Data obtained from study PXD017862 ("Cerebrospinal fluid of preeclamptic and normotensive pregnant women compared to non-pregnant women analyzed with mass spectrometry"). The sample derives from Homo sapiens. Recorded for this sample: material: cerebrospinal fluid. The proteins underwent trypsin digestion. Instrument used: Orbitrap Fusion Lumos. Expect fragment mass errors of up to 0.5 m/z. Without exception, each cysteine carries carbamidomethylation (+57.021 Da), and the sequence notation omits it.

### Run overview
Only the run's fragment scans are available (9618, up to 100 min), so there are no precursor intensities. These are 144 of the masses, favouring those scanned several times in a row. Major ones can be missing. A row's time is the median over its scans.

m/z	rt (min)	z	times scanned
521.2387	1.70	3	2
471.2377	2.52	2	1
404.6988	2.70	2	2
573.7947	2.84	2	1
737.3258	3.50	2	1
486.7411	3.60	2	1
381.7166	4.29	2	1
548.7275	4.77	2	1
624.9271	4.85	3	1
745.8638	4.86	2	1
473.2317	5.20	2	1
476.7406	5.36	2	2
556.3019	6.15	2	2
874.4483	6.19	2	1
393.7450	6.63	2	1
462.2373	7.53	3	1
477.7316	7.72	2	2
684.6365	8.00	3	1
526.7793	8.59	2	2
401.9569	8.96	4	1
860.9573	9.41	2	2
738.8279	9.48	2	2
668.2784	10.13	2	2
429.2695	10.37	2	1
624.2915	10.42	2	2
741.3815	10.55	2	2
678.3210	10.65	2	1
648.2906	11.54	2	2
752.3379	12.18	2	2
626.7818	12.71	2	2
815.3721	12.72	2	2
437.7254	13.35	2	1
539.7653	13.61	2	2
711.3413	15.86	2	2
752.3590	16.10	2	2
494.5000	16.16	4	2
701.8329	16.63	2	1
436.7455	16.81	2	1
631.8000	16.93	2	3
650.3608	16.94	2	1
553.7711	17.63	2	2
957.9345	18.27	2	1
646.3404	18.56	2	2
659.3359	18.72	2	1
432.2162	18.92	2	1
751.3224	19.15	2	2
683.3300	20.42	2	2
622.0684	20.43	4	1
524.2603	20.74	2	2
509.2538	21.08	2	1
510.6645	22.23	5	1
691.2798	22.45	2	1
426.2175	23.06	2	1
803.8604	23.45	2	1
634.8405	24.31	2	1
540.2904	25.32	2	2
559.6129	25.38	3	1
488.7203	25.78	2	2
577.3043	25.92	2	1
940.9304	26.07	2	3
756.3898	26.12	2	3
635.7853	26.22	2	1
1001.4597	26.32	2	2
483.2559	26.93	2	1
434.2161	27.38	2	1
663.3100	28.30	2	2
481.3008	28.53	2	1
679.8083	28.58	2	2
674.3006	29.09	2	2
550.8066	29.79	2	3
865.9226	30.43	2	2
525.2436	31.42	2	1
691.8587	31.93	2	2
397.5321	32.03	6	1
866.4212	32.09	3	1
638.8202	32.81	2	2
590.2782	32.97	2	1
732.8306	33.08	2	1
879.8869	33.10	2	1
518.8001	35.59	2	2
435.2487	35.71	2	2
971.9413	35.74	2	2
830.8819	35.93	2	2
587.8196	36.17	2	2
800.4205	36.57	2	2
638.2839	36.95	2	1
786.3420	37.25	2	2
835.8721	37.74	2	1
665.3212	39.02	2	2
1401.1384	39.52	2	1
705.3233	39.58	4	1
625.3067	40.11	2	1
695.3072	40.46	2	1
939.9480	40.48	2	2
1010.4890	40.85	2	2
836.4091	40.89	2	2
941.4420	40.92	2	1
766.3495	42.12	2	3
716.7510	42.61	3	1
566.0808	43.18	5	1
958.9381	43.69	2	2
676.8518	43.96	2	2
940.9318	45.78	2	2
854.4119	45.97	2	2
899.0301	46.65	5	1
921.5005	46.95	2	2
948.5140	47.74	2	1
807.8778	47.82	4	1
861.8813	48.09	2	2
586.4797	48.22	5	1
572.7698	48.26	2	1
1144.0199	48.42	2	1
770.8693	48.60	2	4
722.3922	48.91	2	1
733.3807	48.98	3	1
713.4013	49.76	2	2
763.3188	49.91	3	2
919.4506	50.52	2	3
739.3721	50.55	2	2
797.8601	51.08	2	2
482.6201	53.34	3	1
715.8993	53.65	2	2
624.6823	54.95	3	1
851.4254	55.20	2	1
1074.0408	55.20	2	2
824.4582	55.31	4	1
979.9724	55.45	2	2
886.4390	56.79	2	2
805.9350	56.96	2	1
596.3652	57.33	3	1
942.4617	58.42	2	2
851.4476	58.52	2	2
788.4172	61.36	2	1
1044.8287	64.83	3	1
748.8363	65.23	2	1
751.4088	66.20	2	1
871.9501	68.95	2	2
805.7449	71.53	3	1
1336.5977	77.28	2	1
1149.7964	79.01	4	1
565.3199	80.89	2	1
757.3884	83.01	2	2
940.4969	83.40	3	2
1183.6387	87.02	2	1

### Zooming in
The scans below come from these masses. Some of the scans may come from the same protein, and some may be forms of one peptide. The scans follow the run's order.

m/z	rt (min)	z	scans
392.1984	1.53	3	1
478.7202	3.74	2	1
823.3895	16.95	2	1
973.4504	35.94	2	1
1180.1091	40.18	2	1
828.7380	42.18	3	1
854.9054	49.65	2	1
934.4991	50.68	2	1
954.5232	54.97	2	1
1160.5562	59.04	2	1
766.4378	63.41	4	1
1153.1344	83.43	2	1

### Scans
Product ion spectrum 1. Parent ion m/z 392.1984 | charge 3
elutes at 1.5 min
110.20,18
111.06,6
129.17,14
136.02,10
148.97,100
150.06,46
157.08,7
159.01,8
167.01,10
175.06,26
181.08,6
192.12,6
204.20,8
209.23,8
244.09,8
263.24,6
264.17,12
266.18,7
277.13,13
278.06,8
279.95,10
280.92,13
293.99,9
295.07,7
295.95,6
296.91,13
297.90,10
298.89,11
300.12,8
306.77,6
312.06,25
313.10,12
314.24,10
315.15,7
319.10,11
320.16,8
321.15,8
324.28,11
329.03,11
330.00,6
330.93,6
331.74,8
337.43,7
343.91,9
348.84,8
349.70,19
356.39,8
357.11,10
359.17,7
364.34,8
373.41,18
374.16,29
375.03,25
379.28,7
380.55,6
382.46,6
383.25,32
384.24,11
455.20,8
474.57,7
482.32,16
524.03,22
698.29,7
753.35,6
Peptide candidates:
1. GAHRPEHASGR - firm
From: Zinc transporter ZIP6 (SLC39A6, Q13433)
Labelled peaks:
* 175.06 = y1
* 524.03 = y9 2+
* 349.70 = y9 3+
* 373.41 = y10 3+
* 110.20 = Imm-H
* 129.17 = b2
* 264.17 = y5 2+
* 319.10 = y3
* 329.03 = y6 2+
* 455.20 = y8 2+
* 266.18 = b3
* 157.08 = y1-H2O
* 753.35 = y7

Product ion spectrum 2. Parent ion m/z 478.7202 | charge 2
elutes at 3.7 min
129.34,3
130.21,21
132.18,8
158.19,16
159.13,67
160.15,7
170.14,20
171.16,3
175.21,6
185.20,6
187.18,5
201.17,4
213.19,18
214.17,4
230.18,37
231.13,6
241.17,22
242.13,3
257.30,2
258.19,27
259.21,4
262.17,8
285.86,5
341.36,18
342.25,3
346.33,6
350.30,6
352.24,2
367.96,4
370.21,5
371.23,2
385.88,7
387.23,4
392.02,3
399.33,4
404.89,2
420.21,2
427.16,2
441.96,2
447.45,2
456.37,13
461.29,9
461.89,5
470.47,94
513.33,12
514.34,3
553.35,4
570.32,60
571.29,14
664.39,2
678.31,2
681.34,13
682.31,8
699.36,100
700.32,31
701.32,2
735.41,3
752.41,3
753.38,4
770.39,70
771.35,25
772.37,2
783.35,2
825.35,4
Peptide candidates:
1. WAEGGGHSR - firm
From: Secretogranin-1 (CHGB, P05060)
Labelled peaks:
* 699.36 = y7
* 770.39 = y8
* 570.32 = y6
* 230.18 = a2
* 700.32 = y7 13C
* 258.19 = b2
* 771.35 = y8 13C
* 241.17 = b2-NH3
* 341.36 = y7-H2O 2+
* 158.19 = y1-NH3
* 571.29 = y6 13C
* 456.37 = y4
* 681.34 = y7-H2O
* 513.33 = y5
* 262.17 = y2
* 175.21 = y1
* 350.30 = y7 2+
* 387.23 = b3
* 553.35 = y6-NH3
* 753.38 = y8-NH3
* 399.33 = y3
* 514.34 = y5 13C
* 752.41 = y8-H2O
* 257.30 = y5 2+

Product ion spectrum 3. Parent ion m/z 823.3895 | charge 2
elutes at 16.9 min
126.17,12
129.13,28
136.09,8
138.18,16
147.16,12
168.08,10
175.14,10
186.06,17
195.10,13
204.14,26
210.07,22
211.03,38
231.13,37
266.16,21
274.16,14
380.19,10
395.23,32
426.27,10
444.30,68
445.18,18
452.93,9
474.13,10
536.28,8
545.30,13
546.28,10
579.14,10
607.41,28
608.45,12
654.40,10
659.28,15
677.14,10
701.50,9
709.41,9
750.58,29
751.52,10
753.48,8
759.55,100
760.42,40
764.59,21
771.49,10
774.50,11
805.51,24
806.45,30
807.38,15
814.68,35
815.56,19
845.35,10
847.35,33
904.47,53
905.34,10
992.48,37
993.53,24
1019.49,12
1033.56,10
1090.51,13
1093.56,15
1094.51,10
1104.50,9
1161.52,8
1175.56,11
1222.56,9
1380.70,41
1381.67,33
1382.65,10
Peptide candidates:
1. KHGTETPAAWGDGYR - firm
From: Neuron-specific vesicular protein calcyon (CALY, Q9NYX4)
Labelled peaks:
* 759.55 = y14 2+
* 1380.70 = y13
* 992.48 = y9
* 814.68 = precursor-H2O 2+
* 1381.67 = y13 13C
* 395.23 = y3
* 806.45 = y7-H2O
* 993.53 = y9 13C
* 805.51 = b8-NH3
* 266.16 = b2
* 1093.56 = y10
* 807.38 = y7-H2O 13C
* 175.14 = y1
* 1094.51 = y10 13C
* 654.40 = b6
* 1222.56 = y11
* 753.48 = y6
* 536.28 = b5-NH3
* 136.09 = Imm-Y

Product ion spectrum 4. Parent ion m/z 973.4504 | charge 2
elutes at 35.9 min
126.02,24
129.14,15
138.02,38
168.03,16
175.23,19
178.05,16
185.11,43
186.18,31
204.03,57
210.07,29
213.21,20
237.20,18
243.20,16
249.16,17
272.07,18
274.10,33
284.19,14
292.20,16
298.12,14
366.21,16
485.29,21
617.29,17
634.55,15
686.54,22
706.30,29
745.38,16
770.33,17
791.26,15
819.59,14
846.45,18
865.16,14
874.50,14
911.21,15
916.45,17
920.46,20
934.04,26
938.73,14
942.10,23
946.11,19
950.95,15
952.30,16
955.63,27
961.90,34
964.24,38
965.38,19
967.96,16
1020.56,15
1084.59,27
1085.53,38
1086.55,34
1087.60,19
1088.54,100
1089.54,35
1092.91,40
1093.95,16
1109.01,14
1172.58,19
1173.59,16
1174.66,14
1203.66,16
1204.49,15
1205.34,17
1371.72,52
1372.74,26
Peptide candidates:
1. SALESSPADPATLSEDEAR - firm
From: Calcitonin (CALCA, P01258)
Labelled peaks:
* 1088.54 = y10
* 1371.72 = y13
* 964.24 = precursor-H2O 2+
* 1089.54 = y10 13C
* 706.30 = y6
* 1372.74 = y13 13C
* 686.54 = y13 2+
* 920.46 = y8
* 175.23 = y1
* 272.07 = b3
* 1203.66 = y11

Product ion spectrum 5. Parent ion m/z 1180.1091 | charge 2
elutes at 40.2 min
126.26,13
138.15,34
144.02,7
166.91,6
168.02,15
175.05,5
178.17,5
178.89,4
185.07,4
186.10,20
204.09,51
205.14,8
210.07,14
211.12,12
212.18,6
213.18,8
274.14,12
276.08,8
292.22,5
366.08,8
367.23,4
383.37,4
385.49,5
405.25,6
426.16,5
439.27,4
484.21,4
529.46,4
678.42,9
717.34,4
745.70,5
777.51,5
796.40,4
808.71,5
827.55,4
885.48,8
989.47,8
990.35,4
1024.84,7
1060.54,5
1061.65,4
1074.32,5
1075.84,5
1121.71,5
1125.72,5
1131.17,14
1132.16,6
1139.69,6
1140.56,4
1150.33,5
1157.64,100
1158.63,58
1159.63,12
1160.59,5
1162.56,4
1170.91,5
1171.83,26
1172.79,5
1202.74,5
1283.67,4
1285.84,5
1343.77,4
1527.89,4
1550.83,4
Peptide candidates:
1. VLVATCTSANGKPPSVVSWETR - firm
From: Nectin-1 (NECTIN1, Q15223)
Labelled peaks:
* 1157.64 = y10
* 1158.63 = y10 13C
* 678.42 = y5
* 276.08 = y2
* 885.48 = b9-H2O
* 213.18 = b2
* 1139.69 = y10-H2O
* 405.25 = y3
* 1060.54 = y9
* 1202.74 = b12
* 777.51 = y6
* 1285.84 = y11
* 175.05 = y1
* 717.34 = a7
* 1527.89 = y14
* 484.21 = b5
* 1061.65 = y9 13C
* 383.37 = b4

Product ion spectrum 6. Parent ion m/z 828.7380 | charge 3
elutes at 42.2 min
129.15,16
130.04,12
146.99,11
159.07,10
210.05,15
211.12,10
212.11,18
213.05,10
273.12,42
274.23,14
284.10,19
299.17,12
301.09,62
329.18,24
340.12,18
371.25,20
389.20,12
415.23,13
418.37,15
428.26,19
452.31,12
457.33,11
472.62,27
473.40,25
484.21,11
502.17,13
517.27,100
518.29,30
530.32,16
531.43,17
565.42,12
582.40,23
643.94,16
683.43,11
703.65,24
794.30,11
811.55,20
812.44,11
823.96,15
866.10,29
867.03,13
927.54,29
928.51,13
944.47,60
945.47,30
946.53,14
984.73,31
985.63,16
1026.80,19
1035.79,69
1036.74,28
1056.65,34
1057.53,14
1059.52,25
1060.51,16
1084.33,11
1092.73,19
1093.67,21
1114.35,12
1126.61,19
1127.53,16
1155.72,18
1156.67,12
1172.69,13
Peptide candidates:
1. NWNPNKPFDQALDPSKDPCLK - good
From: Testican-1 (SPOCK1, Q08629)
Labelled peaks:
* 517.27 = y4
* 1035.79 = y18 2+
* 301.09 = b2
* 944.47 = y8
* 273.12 = a2
* 984.73 = b17 2+
* 945.47 = y8 13C
* 518.29 = y4 13C
* 866.10 = y15 2+
* 1059.52 = y9
* 1092.73 = y19 2+
* 284.10 = b2-NH3
* 530.32 = y9 2+
* 1060.51 = y9 13C
* 129.15 = y1-H2O
* 1172.69 = y10
* 415.23 = b3
* 146.99 = y1
* 159.07 = Imm-W

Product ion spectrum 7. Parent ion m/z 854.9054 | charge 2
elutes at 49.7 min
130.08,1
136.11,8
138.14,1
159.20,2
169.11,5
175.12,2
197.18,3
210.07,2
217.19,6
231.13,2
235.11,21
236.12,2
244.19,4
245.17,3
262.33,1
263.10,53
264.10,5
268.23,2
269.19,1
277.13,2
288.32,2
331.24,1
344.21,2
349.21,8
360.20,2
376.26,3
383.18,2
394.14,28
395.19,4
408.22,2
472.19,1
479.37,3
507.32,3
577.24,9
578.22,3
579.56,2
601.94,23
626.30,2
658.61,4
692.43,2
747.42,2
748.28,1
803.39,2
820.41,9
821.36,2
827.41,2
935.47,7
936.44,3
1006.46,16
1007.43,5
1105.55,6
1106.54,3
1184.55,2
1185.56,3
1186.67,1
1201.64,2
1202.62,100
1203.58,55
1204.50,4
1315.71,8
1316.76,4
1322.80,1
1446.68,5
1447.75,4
Peptide candidates:
1. QDGETGDGAKENIVYL - good
From: Rho guanine nucleotide exchange factor 28 (ARHGEF28, Q8N1W1)
Labelled peaks:
* 1202.62 = b12
* 1203.58 = b12 13C
* 394.14 = y3
* 601.94 = b12 2+
* 1006.46 = y9
* 136.11 = Imm-Y
* 1315.71 = b13
* 1007.43 = y9 13C
* 244.19 = b2
* 1316.76 = b13 13C
* 395.19 = y3 13C
* 1185.56 = b12-NH3
* 507.32 = y4
* 376.26 = y3-H2O
* 1186.67 = b12-NH3 13C

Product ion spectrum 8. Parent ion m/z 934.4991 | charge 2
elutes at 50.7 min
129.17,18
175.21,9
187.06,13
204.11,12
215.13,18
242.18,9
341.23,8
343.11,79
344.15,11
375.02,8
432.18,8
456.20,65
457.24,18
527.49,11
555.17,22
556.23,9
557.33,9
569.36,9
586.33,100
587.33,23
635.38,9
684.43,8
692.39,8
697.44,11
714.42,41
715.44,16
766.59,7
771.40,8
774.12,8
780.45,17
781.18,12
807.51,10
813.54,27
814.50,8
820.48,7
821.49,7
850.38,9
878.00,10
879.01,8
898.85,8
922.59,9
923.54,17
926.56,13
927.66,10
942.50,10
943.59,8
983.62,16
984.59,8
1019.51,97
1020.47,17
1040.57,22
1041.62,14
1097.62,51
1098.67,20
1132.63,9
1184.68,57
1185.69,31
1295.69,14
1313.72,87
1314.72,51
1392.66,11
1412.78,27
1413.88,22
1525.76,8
Peptide candidates:
1. TIELGGKGYAPPPSDPLR - fair
2. PSRDNHFAIFIIPQGR - speculative
Different peptides fit this precursor.
From: PCNA-interacting partner (PARPBP, Q9NWS1), if the peptide is right
Labelled peaks for the first candidate:
* 1184.68 = b12
* 1185.69 = b12 13C
* 215.13 = b2
* 187.06 = a2
* 781.18 = y7
* 569.36 = y5-H2O
* 175.21 = y1
* 684.43 = y6

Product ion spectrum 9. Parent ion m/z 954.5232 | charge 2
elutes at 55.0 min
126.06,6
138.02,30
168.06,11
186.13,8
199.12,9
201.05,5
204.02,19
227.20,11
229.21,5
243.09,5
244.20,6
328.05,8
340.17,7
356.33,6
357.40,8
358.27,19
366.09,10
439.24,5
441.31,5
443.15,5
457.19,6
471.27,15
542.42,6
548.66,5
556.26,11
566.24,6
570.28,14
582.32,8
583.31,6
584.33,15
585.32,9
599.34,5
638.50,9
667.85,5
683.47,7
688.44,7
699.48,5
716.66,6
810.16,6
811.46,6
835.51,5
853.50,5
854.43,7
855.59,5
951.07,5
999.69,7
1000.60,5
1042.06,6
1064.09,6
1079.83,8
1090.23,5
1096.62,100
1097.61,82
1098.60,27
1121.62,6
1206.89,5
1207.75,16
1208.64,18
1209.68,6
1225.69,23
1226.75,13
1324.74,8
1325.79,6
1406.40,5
Peptide candidates:
1. LLEDLVQPPTITQQSPK isolated at M+1 - good
From: Neuronal cell adhesion molecule (NRCAM, Q92823)
Labelled peaks:
* 1096.62 = y10
* 1097.61 = y10 13C
* 1207.75 = y11-NH3
* 471.27 = b4
* 584.33 = b5
* 570.28 = y5-NH3
* 227.20 = b2
* 556.26 = a5
* 199.12 = a2
* 328.05 = a3
* 683.47 = b6
* 688.44 = y6
* 999.69 = y9
* 566.24 = b5-H2O
* 356.33 = b3
* 811.46 = b7
* 244.20 = y2
* 441.31 = y4-H2O
* 1000.60 = y9 13C

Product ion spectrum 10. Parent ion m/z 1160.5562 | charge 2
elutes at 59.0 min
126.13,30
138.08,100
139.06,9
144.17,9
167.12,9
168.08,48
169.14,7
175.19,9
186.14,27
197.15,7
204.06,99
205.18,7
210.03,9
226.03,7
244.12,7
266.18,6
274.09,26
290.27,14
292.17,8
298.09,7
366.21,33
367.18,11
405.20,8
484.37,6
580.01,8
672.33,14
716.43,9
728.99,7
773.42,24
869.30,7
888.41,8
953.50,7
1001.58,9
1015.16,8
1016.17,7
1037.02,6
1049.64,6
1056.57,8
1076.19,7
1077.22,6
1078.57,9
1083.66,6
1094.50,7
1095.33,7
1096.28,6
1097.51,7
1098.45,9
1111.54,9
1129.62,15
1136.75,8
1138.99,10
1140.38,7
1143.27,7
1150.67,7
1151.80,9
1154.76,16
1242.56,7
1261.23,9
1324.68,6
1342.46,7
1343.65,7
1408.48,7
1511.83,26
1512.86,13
Peptide candidates:
1. FTLSCAEPATLQLDTPVADDR - good
From: Neurexin-2 (NRXN2, Q9P2S2)
Labelled peaks:
* 1511.83 = y14
* 773.42 = y7
* 1129.62 = y10
* 672.33 = y6
* 290.27 = y2
* 1512.86 = y14 13C
* 1151.80 = precursor-H2O 2+
* 1111.54 = y10-H2O
* 1078.57 = b10
* 175.19 = y1
* 1001.58 = y9
* 405.20 = y3
* 1242.56 = y11

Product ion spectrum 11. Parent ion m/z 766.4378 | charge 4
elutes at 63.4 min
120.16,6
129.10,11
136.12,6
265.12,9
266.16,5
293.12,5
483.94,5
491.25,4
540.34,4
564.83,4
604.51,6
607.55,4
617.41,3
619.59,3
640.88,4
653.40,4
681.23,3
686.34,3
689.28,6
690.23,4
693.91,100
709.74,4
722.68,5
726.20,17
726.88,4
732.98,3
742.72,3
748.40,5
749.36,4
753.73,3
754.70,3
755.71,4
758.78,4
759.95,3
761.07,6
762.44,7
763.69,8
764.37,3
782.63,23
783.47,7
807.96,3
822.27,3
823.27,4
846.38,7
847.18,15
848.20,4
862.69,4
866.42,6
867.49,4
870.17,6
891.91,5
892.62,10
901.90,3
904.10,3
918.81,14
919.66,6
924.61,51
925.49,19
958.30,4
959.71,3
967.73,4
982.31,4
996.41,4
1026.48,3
Peptide candidates:
1. YEPPFRGLLANLKLGERPPALLGSQGLR - good
From: Neurexin-2 (NRXN2, Q9P2S2)
Labelled peaks:
* 924.61 = y26 3+
* 782.63 = y15 2+
* 726.20 = y14 2+
* 265.12 = a2
* 120.16 = Imm-F
* 293.12 = b2
* 617.41 = y6

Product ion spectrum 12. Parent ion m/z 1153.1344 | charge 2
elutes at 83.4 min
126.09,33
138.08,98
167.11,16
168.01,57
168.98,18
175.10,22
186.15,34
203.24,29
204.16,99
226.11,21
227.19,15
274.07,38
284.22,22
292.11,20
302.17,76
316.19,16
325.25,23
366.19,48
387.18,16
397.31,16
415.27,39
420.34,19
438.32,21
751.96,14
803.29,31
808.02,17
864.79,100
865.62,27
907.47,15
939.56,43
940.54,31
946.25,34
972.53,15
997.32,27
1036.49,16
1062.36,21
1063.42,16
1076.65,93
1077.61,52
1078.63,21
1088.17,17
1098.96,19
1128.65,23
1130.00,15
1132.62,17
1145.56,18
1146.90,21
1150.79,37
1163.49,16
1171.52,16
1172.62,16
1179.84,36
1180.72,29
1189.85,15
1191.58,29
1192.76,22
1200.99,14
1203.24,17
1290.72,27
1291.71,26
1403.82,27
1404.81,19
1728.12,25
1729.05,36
Peptide candidates:
1. MAVLYPQVIVDHPFFFLIR - firm
From: Neuroserpin (SERPINI1, Q99574)
Labelled peaks:
* 864.79 = y14 2+
* 1076.65 = y8
* 302.17 = b3
* 1077.61 = y8 13C
* 939.56 = y7
* 415.27 = b4
* 274.07 = a3
* 946.25 = y15 2+
* 803.29 = b7
* 940.54 = y7 13C
* 203.24 = b2
* 1191.58 = y9
* 1290.72 = y10
* 1403.82 = y11
* 1291.71 = y10 13C
* 1728.12 = y14
* 175.10 = y1 or a2
* 284.22 = b3-H2O
* 1192.76 = y9 13C
* 1404.81 = y11 13C
* 387.18 = a4
* 397.31 = b4-H2O
* 751.96 = y12 2+

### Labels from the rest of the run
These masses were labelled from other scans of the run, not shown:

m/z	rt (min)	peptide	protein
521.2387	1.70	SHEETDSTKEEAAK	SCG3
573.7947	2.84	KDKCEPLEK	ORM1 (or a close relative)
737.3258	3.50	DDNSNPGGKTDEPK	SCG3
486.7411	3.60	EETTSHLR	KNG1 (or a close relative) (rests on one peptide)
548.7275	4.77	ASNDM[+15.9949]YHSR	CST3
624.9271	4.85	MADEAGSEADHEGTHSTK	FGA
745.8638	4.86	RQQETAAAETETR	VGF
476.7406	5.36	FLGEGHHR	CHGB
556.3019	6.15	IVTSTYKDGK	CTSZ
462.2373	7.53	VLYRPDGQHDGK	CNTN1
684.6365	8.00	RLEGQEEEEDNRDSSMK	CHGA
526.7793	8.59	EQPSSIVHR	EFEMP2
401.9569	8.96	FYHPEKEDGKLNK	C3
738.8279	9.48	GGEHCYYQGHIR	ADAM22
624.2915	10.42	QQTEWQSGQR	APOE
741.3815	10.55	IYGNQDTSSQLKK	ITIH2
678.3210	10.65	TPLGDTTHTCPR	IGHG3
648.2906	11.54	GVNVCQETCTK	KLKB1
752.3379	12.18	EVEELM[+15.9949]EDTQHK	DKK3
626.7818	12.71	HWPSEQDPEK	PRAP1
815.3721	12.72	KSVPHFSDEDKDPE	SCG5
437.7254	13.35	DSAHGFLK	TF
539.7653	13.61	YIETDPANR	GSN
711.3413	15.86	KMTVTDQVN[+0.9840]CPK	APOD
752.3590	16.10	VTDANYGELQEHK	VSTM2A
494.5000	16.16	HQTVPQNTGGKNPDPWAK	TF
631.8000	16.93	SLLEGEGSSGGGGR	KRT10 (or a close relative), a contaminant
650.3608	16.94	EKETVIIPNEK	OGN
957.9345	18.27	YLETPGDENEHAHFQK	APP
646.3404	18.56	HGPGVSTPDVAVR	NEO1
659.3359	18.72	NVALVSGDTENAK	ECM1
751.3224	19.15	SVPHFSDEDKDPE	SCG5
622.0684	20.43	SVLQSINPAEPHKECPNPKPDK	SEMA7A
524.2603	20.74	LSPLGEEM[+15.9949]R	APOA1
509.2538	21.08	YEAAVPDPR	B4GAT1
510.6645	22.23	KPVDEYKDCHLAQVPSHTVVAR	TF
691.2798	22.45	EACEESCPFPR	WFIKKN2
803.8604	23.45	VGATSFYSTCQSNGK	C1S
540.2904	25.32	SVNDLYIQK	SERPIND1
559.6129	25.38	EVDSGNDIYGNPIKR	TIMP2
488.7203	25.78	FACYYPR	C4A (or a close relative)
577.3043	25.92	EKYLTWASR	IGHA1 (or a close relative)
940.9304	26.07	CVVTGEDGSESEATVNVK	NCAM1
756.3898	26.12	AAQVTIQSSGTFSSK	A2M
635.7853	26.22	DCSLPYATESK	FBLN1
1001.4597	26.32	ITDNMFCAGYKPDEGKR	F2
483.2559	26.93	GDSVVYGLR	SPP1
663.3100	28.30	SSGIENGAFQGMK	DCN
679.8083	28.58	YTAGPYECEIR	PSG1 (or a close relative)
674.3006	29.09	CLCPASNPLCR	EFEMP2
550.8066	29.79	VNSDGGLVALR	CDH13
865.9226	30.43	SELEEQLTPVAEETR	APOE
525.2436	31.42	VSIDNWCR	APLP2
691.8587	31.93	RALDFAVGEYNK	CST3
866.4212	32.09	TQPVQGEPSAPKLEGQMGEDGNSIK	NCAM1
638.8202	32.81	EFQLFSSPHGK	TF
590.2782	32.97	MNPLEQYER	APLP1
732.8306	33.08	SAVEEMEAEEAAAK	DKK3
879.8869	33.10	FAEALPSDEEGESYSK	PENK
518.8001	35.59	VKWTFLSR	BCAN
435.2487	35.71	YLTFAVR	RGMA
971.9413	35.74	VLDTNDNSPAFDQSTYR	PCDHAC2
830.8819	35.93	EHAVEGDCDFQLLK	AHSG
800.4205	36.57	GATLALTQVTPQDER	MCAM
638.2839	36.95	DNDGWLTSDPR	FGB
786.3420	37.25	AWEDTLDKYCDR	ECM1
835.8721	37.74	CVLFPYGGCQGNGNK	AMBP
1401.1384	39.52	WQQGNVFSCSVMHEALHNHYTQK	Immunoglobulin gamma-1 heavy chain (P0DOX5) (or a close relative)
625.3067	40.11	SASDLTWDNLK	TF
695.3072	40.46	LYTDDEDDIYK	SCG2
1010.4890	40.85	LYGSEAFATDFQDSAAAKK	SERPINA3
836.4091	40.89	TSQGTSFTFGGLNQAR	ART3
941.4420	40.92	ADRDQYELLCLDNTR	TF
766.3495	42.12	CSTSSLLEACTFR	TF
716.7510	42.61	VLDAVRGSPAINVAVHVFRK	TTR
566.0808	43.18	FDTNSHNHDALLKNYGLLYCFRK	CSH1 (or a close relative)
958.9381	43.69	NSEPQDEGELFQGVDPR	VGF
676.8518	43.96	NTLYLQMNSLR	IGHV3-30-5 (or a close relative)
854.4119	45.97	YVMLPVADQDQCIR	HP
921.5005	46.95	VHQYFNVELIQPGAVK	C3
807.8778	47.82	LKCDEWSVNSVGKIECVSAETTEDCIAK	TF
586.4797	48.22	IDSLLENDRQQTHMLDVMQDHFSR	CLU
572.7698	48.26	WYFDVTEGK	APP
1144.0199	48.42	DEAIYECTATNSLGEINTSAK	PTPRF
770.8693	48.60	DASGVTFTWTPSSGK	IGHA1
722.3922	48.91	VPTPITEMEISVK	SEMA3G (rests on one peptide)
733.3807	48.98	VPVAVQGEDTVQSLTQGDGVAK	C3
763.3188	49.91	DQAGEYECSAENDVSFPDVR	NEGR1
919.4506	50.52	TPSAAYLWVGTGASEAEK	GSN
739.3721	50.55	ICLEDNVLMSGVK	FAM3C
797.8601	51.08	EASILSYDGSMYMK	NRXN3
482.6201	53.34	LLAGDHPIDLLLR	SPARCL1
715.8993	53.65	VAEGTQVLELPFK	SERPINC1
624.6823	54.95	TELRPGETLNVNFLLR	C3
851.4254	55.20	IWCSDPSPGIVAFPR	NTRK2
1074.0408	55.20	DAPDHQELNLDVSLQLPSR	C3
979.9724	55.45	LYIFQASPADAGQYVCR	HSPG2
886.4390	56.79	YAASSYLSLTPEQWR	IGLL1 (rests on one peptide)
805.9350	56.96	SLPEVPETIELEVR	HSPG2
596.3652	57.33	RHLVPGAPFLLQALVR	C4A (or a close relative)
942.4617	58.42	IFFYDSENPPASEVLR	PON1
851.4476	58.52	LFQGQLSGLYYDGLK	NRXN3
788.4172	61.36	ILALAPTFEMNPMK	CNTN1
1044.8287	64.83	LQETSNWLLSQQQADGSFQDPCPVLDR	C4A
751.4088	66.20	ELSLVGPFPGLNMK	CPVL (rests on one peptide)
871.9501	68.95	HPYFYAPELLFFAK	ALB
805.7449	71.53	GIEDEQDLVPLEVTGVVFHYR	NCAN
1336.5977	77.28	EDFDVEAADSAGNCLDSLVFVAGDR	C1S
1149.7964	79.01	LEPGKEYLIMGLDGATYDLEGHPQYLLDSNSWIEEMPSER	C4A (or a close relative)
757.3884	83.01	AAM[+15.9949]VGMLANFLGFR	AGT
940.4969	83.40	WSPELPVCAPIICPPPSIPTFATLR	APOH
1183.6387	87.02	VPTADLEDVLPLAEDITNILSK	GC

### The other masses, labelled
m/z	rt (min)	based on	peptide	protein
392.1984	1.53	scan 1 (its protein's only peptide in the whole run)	GAHRPEHASGR	SLC39A6 (rests on one peptide)
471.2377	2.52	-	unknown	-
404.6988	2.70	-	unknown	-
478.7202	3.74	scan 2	WAEGGGHSR	CHGB
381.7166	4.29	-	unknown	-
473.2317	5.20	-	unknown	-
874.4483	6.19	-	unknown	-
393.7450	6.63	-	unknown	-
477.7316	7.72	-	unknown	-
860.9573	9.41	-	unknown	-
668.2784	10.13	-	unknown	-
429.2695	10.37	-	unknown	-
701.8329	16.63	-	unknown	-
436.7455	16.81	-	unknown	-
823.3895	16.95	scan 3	KHGTETPAAWGDGYR	CALY
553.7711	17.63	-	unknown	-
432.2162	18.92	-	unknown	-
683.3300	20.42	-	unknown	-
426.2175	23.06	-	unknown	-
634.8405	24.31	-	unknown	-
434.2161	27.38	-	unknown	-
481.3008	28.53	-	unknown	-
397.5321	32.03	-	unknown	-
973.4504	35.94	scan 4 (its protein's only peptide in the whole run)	SALESSPADPATLSEDEAR	CALCA (rests on one peptide)
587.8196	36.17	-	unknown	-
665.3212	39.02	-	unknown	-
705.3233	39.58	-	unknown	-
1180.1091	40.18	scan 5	VLVATCTSANGKPPSVVSWETR	NECTIN1
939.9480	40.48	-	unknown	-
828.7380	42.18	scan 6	NWNPNKPFDQALDPSKDPCLK	SPOCK1
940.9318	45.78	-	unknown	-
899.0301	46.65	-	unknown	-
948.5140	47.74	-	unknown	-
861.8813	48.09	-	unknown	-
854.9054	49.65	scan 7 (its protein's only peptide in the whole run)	QDGETGDGAKENIVYL	ARHGEF28 (rests on one peptide)
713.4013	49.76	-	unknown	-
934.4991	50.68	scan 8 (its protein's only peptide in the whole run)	TIELGGKGYAPPPSDPLR (uncertain)	PARPBP, if the peptide is right (rests on one peptide)
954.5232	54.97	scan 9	LLEDLVQPPTITQQSPK isolated at M+1	NRCAM
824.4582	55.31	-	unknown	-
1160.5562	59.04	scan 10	FTLSCAEPATLQLDTPVADDR	NRXN2
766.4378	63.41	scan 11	YEPPFRGLLANLKLGERPPALLGSQGLR	NRXN2
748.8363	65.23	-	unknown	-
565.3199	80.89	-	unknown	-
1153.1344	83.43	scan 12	MAVLYPQVIVDHPFFFLIR	SERPINI1

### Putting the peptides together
- Scans 10 and 11: 2 peptides of Neurexin-2 (NRXN2, Q9P2S2). These scans cover residues 91-111 and 171-198 of its 1712 residues.